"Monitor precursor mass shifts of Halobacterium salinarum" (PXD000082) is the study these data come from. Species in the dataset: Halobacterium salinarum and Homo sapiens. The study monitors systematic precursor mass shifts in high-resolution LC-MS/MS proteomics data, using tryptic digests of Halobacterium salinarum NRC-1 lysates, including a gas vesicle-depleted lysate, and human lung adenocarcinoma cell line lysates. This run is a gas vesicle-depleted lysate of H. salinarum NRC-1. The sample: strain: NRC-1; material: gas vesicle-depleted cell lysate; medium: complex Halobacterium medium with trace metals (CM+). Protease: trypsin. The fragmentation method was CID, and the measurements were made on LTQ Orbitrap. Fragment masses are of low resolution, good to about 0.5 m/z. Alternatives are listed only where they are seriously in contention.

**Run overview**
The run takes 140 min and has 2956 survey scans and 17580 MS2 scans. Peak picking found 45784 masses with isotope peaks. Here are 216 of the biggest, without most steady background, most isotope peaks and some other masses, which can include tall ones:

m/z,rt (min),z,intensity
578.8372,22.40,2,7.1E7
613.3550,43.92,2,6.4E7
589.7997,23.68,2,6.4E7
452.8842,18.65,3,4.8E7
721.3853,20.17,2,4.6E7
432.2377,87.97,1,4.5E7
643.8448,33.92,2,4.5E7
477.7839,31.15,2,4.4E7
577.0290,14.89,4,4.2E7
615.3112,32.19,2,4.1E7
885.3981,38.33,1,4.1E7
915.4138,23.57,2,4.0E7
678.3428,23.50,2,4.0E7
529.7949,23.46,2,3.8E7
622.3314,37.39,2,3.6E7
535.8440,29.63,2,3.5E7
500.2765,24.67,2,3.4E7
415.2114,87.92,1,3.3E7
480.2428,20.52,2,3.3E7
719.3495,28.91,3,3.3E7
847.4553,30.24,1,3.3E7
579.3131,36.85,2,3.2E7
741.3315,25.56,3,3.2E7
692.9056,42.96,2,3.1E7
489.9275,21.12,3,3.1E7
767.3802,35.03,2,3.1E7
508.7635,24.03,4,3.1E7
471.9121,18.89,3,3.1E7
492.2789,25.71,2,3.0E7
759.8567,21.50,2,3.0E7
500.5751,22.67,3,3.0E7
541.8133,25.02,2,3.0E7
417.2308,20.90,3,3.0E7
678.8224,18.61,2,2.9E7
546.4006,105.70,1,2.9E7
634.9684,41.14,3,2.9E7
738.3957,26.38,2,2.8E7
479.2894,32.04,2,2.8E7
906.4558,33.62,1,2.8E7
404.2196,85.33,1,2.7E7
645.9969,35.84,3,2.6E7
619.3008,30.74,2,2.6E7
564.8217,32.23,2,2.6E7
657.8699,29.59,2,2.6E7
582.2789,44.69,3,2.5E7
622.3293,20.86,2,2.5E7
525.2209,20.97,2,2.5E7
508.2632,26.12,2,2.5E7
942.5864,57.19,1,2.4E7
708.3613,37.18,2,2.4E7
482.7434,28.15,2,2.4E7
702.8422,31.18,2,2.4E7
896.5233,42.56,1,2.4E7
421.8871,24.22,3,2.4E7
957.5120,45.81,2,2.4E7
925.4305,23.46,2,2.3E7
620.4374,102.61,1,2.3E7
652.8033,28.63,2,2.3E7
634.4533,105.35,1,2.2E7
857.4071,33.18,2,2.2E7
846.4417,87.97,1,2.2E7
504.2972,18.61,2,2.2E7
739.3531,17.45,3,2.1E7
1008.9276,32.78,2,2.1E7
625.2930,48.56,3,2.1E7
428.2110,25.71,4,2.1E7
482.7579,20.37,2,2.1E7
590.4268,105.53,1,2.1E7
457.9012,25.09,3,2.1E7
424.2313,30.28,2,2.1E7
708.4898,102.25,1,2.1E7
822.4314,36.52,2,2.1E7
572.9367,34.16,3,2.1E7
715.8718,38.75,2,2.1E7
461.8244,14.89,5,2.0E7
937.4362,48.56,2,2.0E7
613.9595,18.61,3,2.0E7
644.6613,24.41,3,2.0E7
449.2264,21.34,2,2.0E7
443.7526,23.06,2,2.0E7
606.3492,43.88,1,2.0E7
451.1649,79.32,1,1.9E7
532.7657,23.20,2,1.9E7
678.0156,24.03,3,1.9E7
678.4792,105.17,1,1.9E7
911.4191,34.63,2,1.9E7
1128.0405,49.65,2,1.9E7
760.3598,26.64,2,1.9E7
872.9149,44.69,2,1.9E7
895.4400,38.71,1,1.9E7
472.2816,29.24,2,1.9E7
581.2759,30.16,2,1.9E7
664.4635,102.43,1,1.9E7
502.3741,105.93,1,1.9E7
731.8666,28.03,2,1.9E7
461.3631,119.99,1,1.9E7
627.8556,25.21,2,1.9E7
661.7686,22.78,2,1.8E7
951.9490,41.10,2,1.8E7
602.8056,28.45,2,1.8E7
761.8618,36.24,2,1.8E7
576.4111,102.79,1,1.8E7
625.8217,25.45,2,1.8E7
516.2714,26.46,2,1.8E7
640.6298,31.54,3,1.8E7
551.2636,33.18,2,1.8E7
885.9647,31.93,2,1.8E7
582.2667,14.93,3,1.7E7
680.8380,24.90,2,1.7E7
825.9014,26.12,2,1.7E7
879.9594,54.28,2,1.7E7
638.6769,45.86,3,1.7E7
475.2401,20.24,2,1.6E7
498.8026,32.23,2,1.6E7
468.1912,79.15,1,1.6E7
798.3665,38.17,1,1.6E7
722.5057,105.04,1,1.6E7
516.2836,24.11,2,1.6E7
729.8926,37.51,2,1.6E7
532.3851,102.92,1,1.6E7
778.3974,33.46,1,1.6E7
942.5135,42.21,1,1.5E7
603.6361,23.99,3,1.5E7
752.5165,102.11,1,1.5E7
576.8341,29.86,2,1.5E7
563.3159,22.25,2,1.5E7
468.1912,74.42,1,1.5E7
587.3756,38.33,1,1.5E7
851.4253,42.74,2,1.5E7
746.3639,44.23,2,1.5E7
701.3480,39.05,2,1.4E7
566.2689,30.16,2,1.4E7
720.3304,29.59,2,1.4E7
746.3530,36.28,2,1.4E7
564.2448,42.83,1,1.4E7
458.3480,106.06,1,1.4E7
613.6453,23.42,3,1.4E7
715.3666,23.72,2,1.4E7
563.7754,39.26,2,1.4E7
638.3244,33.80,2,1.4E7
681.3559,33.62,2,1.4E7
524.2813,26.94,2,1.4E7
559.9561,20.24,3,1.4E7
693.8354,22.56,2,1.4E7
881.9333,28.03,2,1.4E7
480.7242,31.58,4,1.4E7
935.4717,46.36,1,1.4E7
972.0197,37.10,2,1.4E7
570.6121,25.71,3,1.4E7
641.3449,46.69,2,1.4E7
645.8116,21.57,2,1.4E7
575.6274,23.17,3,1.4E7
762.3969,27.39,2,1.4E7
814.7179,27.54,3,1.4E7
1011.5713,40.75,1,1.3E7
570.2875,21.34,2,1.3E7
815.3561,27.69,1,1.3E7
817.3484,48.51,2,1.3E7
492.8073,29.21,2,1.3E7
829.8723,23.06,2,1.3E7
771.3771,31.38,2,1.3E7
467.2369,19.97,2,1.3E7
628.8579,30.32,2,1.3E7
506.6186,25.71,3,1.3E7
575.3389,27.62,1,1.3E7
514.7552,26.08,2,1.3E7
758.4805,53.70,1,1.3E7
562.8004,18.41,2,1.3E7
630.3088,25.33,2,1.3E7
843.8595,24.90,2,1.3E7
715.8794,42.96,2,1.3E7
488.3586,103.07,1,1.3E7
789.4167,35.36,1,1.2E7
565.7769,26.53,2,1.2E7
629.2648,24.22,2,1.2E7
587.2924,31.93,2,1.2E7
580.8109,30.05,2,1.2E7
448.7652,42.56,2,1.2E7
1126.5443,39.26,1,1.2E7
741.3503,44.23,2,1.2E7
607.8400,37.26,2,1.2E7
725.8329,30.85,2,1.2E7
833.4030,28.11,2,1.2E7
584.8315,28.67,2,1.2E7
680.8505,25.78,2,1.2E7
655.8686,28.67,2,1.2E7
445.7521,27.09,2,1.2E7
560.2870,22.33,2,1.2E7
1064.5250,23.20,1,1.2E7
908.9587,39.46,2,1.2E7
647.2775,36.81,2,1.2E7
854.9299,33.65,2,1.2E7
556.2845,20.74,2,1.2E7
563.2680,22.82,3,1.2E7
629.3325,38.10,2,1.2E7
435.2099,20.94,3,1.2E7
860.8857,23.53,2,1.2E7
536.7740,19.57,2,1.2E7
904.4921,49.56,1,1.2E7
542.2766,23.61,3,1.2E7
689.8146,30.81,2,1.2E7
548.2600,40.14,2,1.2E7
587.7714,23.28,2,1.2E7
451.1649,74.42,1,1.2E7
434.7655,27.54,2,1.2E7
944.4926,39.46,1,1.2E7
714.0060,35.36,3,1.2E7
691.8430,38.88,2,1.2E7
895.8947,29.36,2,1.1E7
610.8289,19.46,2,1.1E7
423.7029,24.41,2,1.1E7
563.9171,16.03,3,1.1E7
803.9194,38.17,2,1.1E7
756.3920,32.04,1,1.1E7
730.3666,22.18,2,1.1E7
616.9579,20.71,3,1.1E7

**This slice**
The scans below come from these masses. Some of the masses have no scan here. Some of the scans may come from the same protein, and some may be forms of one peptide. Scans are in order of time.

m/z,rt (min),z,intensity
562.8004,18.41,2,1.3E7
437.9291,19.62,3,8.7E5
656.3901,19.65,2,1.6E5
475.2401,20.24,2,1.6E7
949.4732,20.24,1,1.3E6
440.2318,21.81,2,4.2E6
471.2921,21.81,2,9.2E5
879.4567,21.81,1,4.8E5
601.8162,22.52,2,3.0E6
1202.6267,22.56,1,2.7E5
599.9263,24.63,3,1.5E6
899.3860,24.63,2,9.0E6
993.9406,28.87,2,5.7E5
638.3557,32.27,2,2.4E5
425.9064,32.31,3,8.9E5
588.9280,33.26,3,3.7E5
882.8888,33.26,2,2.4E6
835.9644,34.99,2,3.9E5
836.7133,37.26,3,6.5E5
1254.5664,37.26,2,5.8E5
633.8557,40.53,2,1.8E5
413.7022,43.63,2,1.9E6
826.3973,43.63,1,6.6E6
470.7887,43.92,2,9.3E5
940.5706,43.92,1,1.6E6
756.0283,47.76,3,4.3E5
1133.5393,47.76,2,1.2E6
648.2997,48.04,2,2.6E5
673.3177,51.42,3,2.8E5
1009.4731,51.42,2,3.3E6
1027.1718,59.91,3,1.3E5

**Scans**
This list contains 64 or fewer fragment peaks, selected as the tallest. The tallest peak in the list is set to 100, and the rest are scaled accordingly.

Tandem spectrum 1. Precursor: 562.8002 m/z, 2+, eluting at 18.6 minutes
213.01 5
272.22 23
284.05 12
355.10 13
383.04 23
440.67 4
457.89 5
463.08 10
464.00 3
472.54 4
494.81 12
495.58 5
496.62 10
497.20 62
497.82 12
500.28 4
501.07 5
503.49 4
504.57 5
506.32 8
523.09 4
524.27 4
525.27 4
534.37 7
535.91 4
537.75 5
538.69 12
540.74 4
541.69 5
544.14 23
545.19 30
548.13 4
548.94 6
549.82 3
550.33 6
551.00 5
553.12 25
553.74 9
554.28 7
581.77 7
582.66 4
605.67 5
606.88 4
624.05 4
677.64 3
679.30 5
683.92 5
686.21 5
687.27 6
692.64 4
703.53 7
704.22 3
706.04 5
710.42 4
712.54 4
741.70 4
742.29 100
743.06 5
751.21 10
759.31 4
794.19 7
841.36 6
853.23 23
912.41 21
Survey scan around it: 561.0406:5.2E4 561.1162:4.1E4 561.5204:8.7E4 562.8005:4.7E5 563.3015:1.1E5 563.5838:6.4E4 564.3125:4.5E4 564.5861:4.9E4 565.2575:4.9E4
Match: VIAVPEEDPR
Assignment confidence: 40%
From: Inorganic pyrophosphatase (ppa, Q9HSF3), if the peptide is right
Peak annotations: b2 213.01, y2 272.22, b3 284.05, a4 355.10, b4 383.04, precursor-H2O^2 553.74, y6 742.29, y7 841.36, b8 853.23, y8 912.41

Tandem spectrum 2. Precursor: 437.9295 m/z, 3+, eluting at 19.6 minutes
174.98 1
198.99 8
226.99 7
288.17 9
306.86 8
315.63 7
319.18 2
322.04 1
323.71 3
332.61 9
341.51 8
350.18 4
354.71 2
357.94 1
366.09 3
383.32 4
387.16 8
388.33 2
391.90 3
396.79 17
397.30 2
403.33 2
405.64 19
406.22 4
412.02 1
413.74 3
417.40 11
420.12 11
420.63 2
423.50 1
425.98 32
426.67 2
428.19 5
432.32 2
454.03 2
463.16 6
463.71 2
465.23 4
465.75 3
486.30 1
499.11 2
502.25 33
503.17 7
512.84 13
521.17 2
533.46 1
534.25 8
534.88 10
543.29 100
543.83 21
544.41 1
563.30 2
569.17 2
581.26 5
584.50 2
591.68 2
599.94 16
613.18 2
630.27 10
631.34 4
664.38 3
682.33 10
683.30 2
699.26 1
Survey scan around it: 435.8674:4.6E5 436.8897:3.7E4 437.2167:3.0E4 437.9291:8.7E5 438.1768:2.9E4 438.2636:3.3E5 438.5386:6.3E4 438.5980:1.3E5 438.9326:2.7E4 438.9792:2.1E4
Match: LIRPTTQDVLR
Assignment confidence: 99%
From: Stomatin family protein (VNG_6208C, A0A510NAX6)
Peak annotations: y2 288.17, y5^2 315.63, b6-H2O^2 332.61, b6^2 341.51, b3 383.32, y3 387.16, y3+i 388.33, b7-H2O^2 396.79, b7^2 405.64, y8^2 465.23, y4 502.25, y4+i 503.17, b9^2 512.84, y9^2 543.29, b5 581.26, y10^2 599.94, y5 630.27, y5+i 631.34, b6-H2O 664.38, b6 682.33, b6+i 683.30

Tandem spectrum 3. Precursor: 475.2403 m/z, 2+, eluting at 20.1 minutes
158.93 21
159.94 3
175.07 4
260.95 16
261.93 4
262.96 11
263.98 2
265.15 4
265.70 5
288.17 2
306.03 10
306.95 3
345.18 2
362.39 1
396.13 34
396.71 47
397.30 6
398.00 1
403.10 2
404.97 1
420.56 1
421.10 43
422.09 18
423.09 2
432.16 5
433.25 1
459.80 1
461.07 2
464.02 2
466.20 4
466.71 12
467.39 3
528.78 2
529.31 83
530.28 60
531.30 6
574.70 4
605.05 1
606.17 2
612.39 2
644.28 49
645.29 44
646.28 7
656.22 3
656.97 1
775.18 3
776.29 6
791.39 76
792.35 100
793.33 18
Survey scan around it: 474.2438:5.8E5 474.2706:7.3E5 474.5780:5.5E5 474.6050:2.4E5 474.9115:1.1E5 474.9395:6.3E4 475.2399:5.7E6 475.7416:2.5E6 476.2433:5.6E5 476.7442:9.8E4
Match: SAFDPSGIR
Assignment confidence: 99%
From: Serine hydroxymethyltransferase (glyA, Q9HPY5)
Peak annotations: b2 158.93, y1 175.07, y5^2 265.15, b3 306.03, y3 345.18, y7^2 396.13, b4 421.10, y4 432.16, y4+i 433.25, precursor-H2O^2 466.20, y5 529.31, y6 644.28, b8 775.18, y7 791.39

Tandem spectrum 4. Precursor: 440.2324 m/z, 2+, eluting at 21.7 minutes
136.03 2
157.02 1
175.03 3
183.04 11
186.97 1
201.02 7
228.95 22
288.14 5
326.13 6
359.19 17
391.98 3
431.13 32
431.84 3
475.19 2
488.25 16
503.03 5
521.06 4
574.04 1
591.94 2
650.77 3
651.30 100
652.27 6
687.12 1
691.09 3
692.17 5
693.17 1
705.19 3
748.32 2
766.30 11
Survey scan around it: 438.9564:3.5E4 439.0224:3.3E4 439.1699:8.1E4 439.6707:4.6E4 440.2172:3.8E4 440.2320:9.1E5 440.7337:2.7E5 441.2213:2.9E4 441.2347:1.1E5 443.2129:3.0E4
Match: LDYEALR
Assignment confidence: 99%
From: Serine hydroxymethyltransferase (glyA, Q9HPY5)
Peak annotations: Y immonium 136.03, y1-H2O 157.02, y1 175.03, a2 201.02, b2 228.95, y2 288.14, y5^2 326.13, y3 359.19, b3 391.98, precursor-H2O^2 431.13, y4 488.25, b4-H2O 503.03, b4 521.06, y5 651.30, y5+i 652.27, b6 705.19, y6-H2O 748.32, y6 766.30

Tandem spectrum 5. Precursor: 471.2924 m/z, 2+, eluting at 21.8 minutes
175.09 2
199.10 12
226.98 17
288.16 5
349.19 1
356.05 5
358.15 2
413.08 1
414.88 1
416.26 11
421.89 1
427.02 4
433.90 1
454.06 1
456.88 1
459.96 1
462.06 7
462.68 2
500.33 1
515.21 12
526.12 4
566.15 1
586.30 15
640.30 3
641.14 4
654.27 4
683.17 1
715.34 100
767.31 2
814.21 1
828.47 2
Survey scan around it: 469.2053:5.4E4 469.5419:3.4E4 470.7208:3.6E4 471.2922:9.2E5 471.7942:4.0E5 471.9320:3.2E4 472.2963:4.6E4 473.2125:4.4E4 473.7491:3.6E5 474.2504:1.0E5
Match: IIEAVQIR
Assignment confidence: 98%
From: Stomatin family protein (VNG_6208C, A0A510NAX6)
Peak annotations: y1 175.09, a2 199.10, b2 226.98, y2 288.16, b3 356.05, y3 416.26, b4 427.02, precursor-H2O^2 462.06, y4 515.21, b5 526.12, y5 586.30, b6 654.27, y6 715.34, b7 767.31

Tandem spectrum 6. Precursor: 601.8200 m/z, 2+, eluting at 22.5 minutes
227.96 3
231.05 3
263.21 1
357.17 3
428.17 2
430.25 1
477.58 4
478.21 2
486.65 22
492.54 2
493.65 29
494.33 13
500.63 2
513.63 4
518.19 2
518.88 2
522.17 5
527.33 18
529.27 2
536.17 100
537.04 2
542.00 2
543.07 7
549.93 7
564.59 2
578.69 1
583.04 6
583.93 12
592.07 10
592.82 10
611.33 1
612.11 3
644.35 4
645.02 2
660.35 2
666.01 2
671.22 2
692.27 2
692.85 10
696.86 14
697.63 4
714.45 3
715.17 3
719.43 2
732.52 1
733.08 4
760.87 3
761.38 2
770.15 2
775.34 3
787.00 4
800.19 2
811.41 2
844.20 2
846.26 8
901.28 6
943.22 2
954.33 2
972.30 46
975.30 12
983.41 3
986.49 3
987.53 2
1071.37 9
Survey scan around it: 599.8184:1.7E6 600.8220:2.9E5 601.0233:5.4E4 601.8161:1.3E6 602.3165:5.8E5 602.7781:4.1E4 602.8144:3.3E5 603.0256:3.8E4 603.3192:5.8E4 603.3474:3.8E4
Match: NLEADKETAVL
Assignment confidence: 90%
From: Inorganic pyrophosphatase (ppa, Q9HSF3)
Peak annotations: b2 227.96, y2 231.05, b3 357.17, b9^2 486.65, b10^2 536.17, b5 543.07, precursor-H2O^2 592.82, b6 671.22, y7 775.34, b7 800.19, y8 846.26, b8 901.28, b9-H2O 954.33, b9 972.30, y9 975.30, b10 1071.37

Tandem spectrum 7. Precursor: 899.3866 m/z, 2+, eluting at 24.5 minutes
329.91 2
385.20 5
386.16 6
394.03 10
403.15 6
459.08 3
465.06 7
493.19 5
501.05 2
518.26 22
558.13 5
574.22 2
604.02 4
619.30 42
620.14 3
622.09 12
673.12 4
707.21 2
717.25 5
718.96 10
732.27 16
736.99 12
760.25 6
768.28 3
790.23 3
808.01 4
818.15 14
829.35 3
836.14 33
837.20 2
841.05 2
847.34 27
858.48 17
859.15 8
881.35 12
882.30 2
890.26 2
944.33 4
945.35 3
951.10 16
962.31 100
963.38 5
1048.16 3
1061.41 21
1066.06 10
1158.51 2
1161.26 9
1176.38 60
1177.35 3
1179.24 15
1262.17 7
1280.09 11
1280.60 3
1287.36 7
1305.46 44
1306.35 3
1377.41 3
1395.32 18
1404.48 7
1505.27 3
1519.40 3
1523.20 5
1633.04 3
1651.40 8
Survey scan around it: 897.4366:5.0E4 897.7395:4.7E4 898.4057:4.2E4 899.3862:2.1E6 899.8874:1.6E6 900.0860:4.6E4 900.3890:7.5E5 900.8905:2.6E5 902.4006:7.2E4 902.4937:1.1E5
Match: YDDVEDVDDLTDQQK
Assignment confidence: 99%
From: Inorganic pyrophosphatase (ppa, Q9HSF3)
Peak annotations: y3-H2O 385.20, y3-NH3 386.16, b3 394.03, y3 403.15, a4 465.06, b4 493.19, y4-NH3 501.05, y4 518.26, b5-H2O 604.02, y5 619.30, y5+i 620.14, b5 622.09, b6-H2O 718.96, y6 732.27, b6 736.99, y13^2 760.25, b7-H2O 818.15, y7-H2O 829.35, b7 836.14, b7+i 837.20, y7 847.34, precursor-H2O^2 890.26, y8-H2O 944.33, b8 951.10, y8 962.31, y8+i 963.38, b9-H2O 1048.16, y9 1061.41, b9 1066.06, y10-H2O 1158.51, b10-H2O 1161.26, y10 1176.38, y10+i 1177.35, b10 1179.24, b11 1280.09, y11-H2O 1287.36, y11 1305.46, y11+i 1306.35, b12-H2O 1377.41, b12 1395.32, y12 1404.48, y13 1519.40, b14 1651.40

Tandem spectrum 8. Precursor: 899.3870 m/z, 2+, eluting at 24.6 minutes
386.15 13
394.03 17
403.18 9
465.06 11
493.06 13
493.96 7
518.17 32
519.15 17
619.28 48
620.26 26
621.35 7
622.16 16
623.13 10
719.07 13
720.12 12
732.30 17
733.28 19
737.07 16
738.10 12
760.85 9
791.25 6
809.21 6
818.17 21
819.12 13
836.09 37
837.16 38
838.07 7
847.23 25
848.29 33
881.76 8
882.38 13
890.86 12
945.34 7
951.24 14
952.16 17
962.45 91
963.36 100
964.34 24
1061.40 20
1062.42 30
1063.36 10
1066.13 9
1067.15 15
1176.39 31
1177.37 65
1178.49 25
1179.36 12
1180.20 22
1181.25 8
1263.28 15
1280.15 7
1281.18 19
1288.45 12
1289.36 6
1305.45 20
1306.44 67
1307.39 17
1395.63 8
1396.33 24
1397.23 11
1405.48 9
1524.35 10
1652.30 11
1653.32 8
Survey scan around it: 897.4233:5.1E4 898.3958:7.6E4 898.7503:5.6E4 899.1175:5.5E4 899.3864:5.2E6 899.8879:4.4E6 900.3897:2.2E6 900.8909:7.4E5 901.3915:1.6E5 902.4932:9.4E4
The same precursor as scan 7 and at about the same time. Shared peaks include scan 7's y4, y5, y6, y7, y8, y9, y10 and y11.
Match: YDDVEDVDDLTDQQK
Assignment confidence: 99%
From: Inorganic pyrophosphatase (ppa, Q9HSF3)
Peak annotations: y3-NH3 386.15, b3 394.03, y3 403.18, a4 465.06, b4 493.06, y4 518.17, y5 619.28, b5 622.16, b6-H2O 719.07, y6 732.30, b6 737.07, b7-H2O or y14^2 818.17, b7 836.09, y7 847.23, y8-NH3 945.34, b8 951.24, y8 962.45, y9 1061.40, y10 1176.39, y11-NH3 1288.45, y11-NH3+i 1289.36, y11 1305.45

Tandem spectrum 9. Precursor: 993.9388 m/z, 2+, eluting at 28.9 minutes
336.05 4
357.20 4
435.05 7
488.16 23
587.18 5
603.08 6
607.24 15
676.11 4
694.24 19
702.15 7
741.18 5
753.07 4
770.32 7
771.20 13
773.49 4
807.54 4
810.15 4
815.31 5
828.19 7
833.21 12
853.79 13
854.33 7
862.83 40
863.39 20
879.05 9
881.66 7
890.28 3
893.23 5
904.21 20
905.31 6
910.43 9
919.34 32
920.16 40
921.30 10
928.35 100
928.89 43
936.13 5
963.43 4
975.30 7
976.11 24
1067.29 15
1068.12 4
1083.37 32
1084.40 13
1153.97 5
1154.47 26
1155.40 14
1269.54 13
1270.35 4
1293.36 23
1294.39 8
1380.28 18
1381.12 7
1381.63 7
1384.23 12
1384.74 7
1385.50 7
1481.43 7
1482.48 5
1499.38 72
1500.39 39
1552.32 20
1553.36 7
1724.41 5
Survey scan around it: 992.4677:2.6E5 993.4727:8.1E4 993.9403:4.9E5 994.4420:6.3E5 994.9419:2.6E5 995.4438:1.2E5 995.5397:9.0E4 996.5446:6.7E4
Match: VHVVGDSPEYADDDPQML
Assignment confidence: 99%
From: DNA-directed RNA polymerase subunit Rpo3 (rpo3, Q9HQJ4)
Peak annotations: b3 336.05, b4 435.05, y4 488.16, y5 603.08, b6 607.24, b7-H2O 676.11, b7 694.24, y7-H2O 815.31, y7 833.21, b16^2 862.83, y8 904.21, y8+i 905.31, b17-H2O^2 919.34, b9 920.16, b9+i 921.30, b17^2 928.35, y9 1067.29, y9+i 1068.12, b10 1083.37, b10+i 1084.40, b11 1154.47, b11+i 1155.40, b12 1269.54, b12+i 1270.35, y11 1293.36, y11+i 1294.39, y12 1380.28, y12+i 1381.12, b13 1384.23, b14-H2O 1481.43, b14-H2O+i 1482.48, b14 1499.38, b14+i 1500.39, y14 1552.32, y14+i 1553.36, b16 1724.41

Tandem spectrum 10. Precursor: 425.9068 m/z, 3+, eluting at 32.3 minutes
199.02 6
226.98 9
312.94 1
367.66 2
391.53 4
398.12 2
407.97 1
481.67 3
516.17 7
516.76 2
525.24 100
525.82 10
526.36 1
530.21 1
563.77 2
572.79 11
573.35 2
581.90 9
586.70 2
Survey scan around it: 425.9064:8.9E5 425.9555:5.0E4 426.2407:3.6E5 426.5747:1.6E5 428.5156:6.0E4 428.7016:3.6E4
Match: ILSLDLTHGGHL
Assignment confidence: 90%
From: Serine hydroxymethyltransferase (glyA, Q9HPY5)
Peak annotations: b2 226.98, y9^2 481.67, y10-H2O^2 516.17, y10^2 525.24, b11^2 or y11-H2O^2 572.79, y11^2 581.90

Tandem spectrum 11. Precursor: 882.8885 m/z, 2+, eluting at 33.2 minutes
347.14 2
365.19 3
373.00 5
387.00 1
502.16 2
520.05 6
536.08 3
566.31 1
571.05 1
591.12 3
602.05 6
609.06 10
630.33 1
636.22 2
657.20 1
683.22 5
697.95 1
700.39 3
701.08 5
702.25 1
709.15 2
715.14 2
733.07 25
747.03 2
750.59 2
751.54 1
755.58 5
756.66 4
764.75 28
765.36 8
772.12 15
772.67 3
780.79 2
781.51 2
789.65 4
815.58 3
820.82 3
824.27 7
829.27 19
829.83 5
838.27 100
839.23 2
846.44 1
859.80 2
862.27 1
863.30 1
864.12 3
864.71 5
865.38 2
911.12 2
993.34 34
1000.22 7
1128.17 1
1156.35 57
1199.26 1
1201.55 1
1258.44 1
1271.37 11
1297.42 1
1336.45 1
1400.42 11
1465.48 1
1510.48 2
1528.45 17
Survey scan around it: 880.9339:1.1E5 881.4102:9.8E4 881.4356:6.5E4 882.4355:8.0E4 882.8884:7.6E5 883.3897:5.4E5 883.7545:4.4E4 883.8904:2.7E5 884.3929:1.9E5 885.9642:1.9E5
Match: DAIEHAQDLYDEQFA
Assignment confidence: 99%
From: Inorganic pyrophosphatase (ppa, Q9HSF3)
Peak annotations: y3-H2O 347.14, y3 365.19, y5-H2O 591.12, y5 609.06, y12^2 733.07, b13^2 764.75, y6 772.12, y13^2 789.65, b14-H2O^2 829.27, b14^2 838.27, b9 993.34, y8 1000.22, b10 1156.35, b11 1271.37, b12 1400.42, b13 1528.45

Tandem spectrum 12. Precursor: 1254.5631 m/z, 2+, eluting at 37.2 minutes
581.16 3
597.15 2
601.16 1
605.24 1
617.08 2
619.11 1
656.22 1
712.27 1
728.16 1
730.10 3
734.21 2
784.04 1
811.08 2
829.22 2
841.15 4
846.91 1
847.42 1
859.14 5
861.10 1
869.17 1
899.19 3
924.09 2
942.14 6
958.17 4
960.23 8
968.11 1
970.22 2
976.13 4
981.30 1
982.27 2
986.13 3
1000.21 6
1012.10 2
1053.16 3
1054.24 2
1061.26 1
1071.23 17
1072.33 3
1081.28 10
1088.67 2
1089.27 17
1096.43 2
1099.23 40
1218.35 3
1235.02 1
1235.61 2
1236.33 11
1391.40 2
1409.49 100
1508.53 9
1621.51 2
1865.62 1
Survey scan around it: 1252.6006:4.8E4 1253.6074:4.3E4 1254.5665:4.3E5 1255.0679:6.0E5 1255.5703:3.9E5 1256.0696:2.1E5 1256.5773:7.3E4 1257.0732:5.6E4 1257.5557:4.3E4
Match: GVIEEDDELVPTDDFDNDLTTR
Assignment confidence: 90%
From: DNA-directed RNA polymerase subunit Rpo3 (rpo3, Q9HQJ4)
Peak annotations: a7 730.10, y14^2 811.08, a8 859.14, b9 1000.21, a10 1071.23, b10-H2O 1081.28, b10 1099.23, y12-H2O 1391.40, y12 1409.49, y13 1508.53

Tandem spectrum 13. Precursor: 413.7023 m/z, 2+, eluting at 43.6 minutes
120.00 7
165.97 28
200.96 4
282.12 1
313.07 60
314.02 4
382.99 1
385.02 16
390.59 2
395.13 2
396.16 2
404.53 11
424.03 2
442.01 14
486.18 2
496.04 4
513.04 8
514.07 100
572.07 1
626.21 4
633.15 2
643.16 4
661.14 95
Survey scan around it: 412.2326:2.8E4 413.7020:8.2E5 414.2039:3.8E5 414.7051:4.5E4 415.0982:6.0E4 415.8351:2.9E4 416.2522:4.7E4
Match: AEIAEFF
Assignment confidence: 99%
From: Inorganic pyrophosphatase (ppa, Q9HSF3)
Peak annotations: F immonium 120.00, y1 165.97, b2 200.96, y2 313.07, b3 314.02, b4 385.02, precursor-H2O^2 404.53, y3-H2O 424.03, y3 442.01, a5 486.18, y4 513.04, b5 514.07, y5 626.21, a6 633.15, b6-H2O 643.16, b6 661.14

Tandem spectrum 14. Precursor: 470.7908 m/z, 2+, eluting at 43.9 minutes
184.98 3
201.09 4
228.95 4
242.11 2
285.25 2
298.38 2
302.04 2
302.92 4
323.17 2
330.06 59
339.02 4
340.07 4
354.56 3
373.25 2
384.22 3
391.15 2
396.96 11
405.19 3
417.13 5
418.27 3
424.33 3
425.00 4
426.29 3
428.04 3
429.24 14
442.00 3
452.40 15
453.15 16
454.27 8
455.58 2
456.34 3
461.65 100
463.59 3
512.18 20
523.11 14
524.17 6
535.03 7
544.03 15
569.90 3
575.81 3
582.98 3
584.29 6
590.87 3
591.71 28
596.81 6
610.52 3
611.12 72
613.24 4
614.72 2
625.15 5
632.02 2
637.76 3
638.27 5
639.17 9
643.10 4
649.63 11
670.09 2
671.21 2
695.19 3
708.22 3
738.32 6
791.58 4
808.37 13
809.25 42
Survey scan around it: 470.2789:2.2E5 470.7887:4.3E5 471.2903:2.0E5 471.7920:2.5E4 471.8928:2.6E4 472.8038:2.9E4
Match: AILVDVPTL
Assignment confidence: 99%
From: DNA-directed RNA polymerase subunit Rpo3 (rpo3, Q9HQJ4)
Peak annotations: b2 184.98, y3 330.06, b4 396.96, y4 429.24, precursor-H2O^2 461.65, b5 512.18, y5 544.03, b6 611.12, y6-H2O 625.15, y6 643.10, b7 708.22, y7-H2O 738.32, b8 809.25

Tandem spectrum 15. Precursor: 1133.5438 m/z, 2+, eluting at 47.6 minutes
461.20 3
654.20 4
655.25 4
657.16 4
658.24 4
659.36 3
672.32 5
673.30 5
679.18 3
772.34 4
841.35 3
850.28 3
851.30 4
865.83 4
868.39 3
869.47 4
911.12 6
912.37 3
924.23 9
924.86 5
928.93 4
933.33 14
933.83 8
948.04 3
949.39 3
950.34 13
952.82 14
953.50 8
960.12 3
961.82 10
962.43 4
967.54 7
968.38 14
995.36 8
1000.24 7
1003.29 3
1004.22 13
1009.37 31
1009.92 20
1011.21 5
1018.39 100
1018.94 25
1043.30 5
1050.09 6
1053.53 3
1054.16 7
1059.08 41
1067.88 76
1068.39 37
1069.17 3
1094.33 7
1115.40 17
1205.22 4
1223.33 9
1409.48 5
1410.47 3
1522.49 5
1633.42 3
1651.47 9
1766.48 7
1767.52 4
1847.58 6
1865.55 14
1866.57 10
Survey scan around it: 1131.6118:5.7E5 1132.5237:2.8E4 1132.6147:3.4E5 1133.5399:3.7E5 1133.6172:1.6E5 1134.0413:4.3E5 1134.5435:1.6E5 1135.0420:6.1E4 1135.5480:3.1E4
Match: ESHPDISGGDVEGELEDVGIVL
Assignment confidence: 99%
From: Serine hydroxymethyltransferase (glyA, Q9HPY5)
Peak annotations: b6 679.18, b18-H2O^2 924.23, b18^2 933.33, b19-H2O^2 952.82, b19^2 961.82, y9-H2O 968.38, b10 995.36, b20-H2O^2 1009.37, b20^2 1018.39, y10 1043.30, b21-H2O^2 1059.08, b21^2 1067.88, b11 1094.33, b12-H2O 1205.22, b12 1223.33, b14 1409.48, b14+i 1410.47, b15 1522.49, b16-H2O 1633.42, b16 1651.47, b17 1766.48, b17+i 1767.52, b18-H2O 1847.58, b18 1865.55, b18+i 1866.57

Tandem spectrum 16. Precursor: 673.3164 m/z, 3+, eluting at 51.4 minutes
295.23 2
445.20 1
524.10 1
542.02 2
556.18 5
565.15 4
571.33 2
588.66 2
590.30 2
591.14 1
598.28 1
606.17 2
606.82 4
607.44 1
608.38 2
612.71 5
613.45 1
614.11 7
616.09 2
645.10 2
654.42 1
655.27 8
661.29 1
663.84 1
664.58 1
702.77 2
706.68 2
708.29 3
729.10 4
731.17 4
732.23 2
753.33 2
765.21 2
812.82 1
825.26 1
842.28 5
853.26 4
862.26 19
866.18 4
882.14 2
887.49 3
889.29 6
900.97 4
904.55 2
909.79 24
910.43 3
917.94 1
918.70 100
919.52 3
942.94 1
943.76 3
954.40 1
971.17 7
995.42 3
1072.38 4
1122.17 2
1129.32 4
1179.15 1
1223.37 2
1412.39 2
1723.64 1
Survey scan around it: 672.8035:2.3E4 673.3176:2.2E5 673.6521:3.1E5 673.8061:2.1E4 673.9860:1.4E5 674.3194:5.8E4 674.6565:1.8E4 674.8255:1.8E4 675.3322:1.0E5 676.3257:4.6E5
Match: ANLWEDLETGPDAPDVIY
Assignment confidence: 90%
From: Inorganic pyrophosphatase (ppa, Q9HSF3)
Peak annotations: b10-H2O^2 556.18, b10^2 565.15, b5 614.11, b6 729.10, b7 842.28, b16-H2O^2 853.26, b16^2 862.26, y8 889.29, b17-H2O^2 909.79, b17^2 918.70, b8 971.17, b9 1072.38, b10 1129.32, b13 1412.39, b16 1723.64

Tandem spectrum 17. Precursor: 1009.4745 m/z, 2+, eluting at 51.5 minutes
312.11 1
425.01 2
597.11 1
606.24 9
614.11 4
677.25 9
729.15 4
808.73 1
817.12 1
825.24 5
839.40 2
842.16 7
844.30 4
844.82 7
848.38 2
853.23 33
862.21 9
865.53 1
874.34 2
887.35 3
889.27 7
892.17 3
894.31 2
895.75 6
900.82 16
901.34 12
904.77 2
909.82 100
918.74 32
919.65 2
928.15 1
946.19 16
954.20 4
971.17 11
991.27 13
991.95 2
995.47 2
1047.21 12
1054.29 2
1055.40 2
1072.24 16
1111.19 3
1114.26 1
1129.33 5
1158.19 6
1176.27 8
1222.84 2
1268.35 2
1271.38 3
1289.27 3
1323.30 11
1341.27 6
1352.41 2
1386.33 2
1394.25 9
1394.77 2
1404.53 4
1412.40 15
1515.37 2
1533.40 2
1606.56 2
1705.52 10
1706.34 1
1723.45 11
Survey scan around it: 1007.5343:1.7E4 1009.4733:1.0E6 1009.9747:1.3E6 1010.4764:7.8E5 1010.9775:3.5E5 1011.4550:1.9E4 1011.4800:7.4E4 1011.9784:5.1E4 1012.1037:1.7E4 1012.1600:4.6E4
Same neutral mass as scan 16, in a different charge state and at about the same time. Recurring here: that scan's b6, b7, b8, b9, b10, b13, b16 and y8.
Match: ANLWEDLETGPDAPDVIY
Assignment confidence: 99%
From: Inorganic pyrophosphatase (ppa, Q9HSF3)
Peak annotations: y5 606.24, b5 614.11, y6 677.25, b6 729.15, b7-NH3 825.24, b7 842.16, y8 889.27, y9 946.19, b8-NH3 954.20, b8 971.17, y10 1047.21, b9-H2O 1054.29, b9 1072.24, b10-H2O 1111.19, b10 1129.33, y11-H2O 1158.19, y11 1176.27, y12-H2O 1271.38, y12 1289.27, b12-H2O 1323.30, b12 1341.27, b13-H2O 1394.25, y13 1404.53, b13 1412.40, y14 1533.40, b15-H2O 1606.56, b16-H2O 1705.52, b16-H2O+i 1706.34, b16 1723.45

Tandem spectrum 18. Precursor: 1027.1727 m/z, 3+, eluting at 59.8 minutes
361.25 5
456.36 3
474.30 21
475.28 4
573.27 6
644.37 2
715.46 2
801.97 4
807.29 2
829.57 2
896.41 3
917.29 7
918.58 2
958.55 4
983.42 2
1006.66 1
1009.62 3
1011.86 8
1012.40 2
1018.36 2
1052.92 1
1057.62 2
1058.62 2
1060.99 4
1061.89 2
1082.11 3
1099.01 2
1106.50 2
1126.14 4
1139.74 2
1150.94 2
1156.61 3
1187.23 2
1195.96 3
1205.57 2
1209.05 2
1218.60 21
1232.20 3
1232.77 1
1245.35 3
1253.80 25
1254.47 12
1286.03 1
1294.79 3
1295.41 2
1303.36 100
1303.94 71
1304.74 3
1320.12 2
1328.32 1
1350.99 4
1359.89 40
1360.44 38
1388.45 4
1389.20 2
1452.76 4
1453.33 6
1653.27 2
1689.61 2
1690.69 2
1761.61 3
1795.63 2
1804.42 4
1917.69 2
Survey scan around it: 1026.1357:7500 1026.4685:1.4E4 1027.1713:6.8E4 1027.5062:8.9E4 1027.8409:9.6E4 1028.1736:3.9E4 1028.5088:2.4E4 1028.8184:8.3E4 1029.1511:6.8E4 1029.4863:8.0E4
Match: AVGFNEALDPAFEEYAAQVVENAAVLGER
Assignment confidence: 90%
From: Serine hydroxymethyltransferase (glyA, Q9HPY5)
Peak annotations: y3 361.25, y4-H2O 456.36, y4 474.30, y4+i 475.28, y5 573.27, y8 829.57, b9 917.29, y9 958.55, b19^2 1011.86, y20^2 1082.11, b21^2 1126.14, y11 1156.61, y22^2 1195.96, b23^2 1218.60, b24-H2O^2 1245.35, b24^2 1253.80, b25-H2O^2 1294.79, b25^2 1303.36, b26^2 1359.89, b28^2 1453.33

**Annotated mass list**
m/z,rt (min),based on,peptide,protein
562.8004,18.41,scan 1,VIAVPEEDPR (only a guess),"ppa, if the peptide is right"
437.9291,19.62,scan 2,LIRPTTQDVLR,Stomatin family protein (A0A510NAX6)
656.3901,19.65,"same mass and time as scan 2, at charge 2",LIRPTTQDVLR,Stomatin family protein (A0A510NAX6)
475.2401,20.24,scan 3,SAFDPSGIR,glyA
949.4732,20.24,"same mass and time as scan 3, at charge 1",SAFDPSGIR,glyA
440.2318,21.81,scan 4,LDYEALR,glyA
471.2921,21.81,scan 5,IIEAVQIR,Stomatin family protein (A0A510NAX6)
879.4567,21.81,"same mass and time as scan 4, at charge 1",LDYEALR,glyA
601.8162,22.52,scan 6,NLEADKETAVL,ppa
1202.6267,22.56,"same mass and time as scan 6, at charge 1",NLEADKETAVL,ppa
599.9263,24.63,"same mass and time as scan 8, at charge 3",YDDVEDVDDLTDQQK,ppa
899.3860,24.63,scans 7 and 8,YDDVEDVDDLTDQQK,ppa
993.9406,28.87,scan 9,VHVVGDSPEYADDDPQML,rpo3
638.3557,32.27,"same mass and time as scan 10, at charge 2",ILSLDLTHGGHL,glyA
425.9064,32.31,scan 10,ILSLDLTHGGHL,glyA
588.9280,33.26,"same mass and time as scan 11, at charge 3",DAIEHAQDLYDEQFA,ppa
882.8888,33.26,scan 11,DAIEHAQDLYDEQFA,ppa
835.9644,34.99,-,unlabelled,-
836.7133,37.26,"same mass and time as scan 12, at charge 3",GVIEEDDELVPTDDFDNDLTTR,rpo3
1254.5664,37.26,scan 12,GVIEEDDELVPTDDFDNDLTTR,rpo3
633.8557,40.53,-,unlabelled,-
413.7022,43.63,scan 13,AEIAEFF,ppa
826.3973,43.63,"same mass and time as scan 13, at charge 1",AEIAEFF,ppa
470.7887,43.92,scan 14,AILVDVPTL,rpo3
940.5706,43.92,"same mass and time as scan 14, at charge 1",AILVDVPTL,rpo3
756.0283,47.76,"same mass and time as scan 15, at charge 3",ESHPDISGGDVEGELEDVGIVL,glyA
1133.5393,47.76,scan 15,ESHPDISGGDVEGELEDVGIVL,glyA
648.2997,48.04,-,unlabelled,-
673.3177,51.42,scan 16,ANLWEDLETGPDAPDVIY,ppa
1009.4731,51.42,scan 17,ANLWEDLETGPDAPDVIY,ppa
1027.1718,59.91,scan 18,AVGFNEALDPAFEEYAAQVVENAAVLGER,glyA

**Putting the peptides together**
- Scans 2 and 5: 2 peptides of Stomatin family protein (VNG_6208C, A0A510NAX6). These scans cover residues 139-149 and 187-194 of its 295 residues.
- Scans 3, 4, 10, 15 and 18: 5 peptides of Serine hydroxymethyltransferase (glyA, Q9HPY5). These scans cover residues 114-125, 152-158, 269-297, 321-342 and 353-361 of its 415 residues.
- Scans 6, 7, 8, 11, 13, 16 and 17: 5 peptides of Inorganic pyrophosphatase (ppa, Q9HSF3). These scans cover residues 2-19, 117-138, 143-153 and 163-177 of its 177 residues. Scan 1 may belong here too.
- Scans 9, 12 and 14: 3 peptides of DNA-directed RNA polymerase subunit Rpo3 (rpo3, Q9HQJ4). These scans cover residues 36-44, 157-174 and 176-197 of its 248 residues.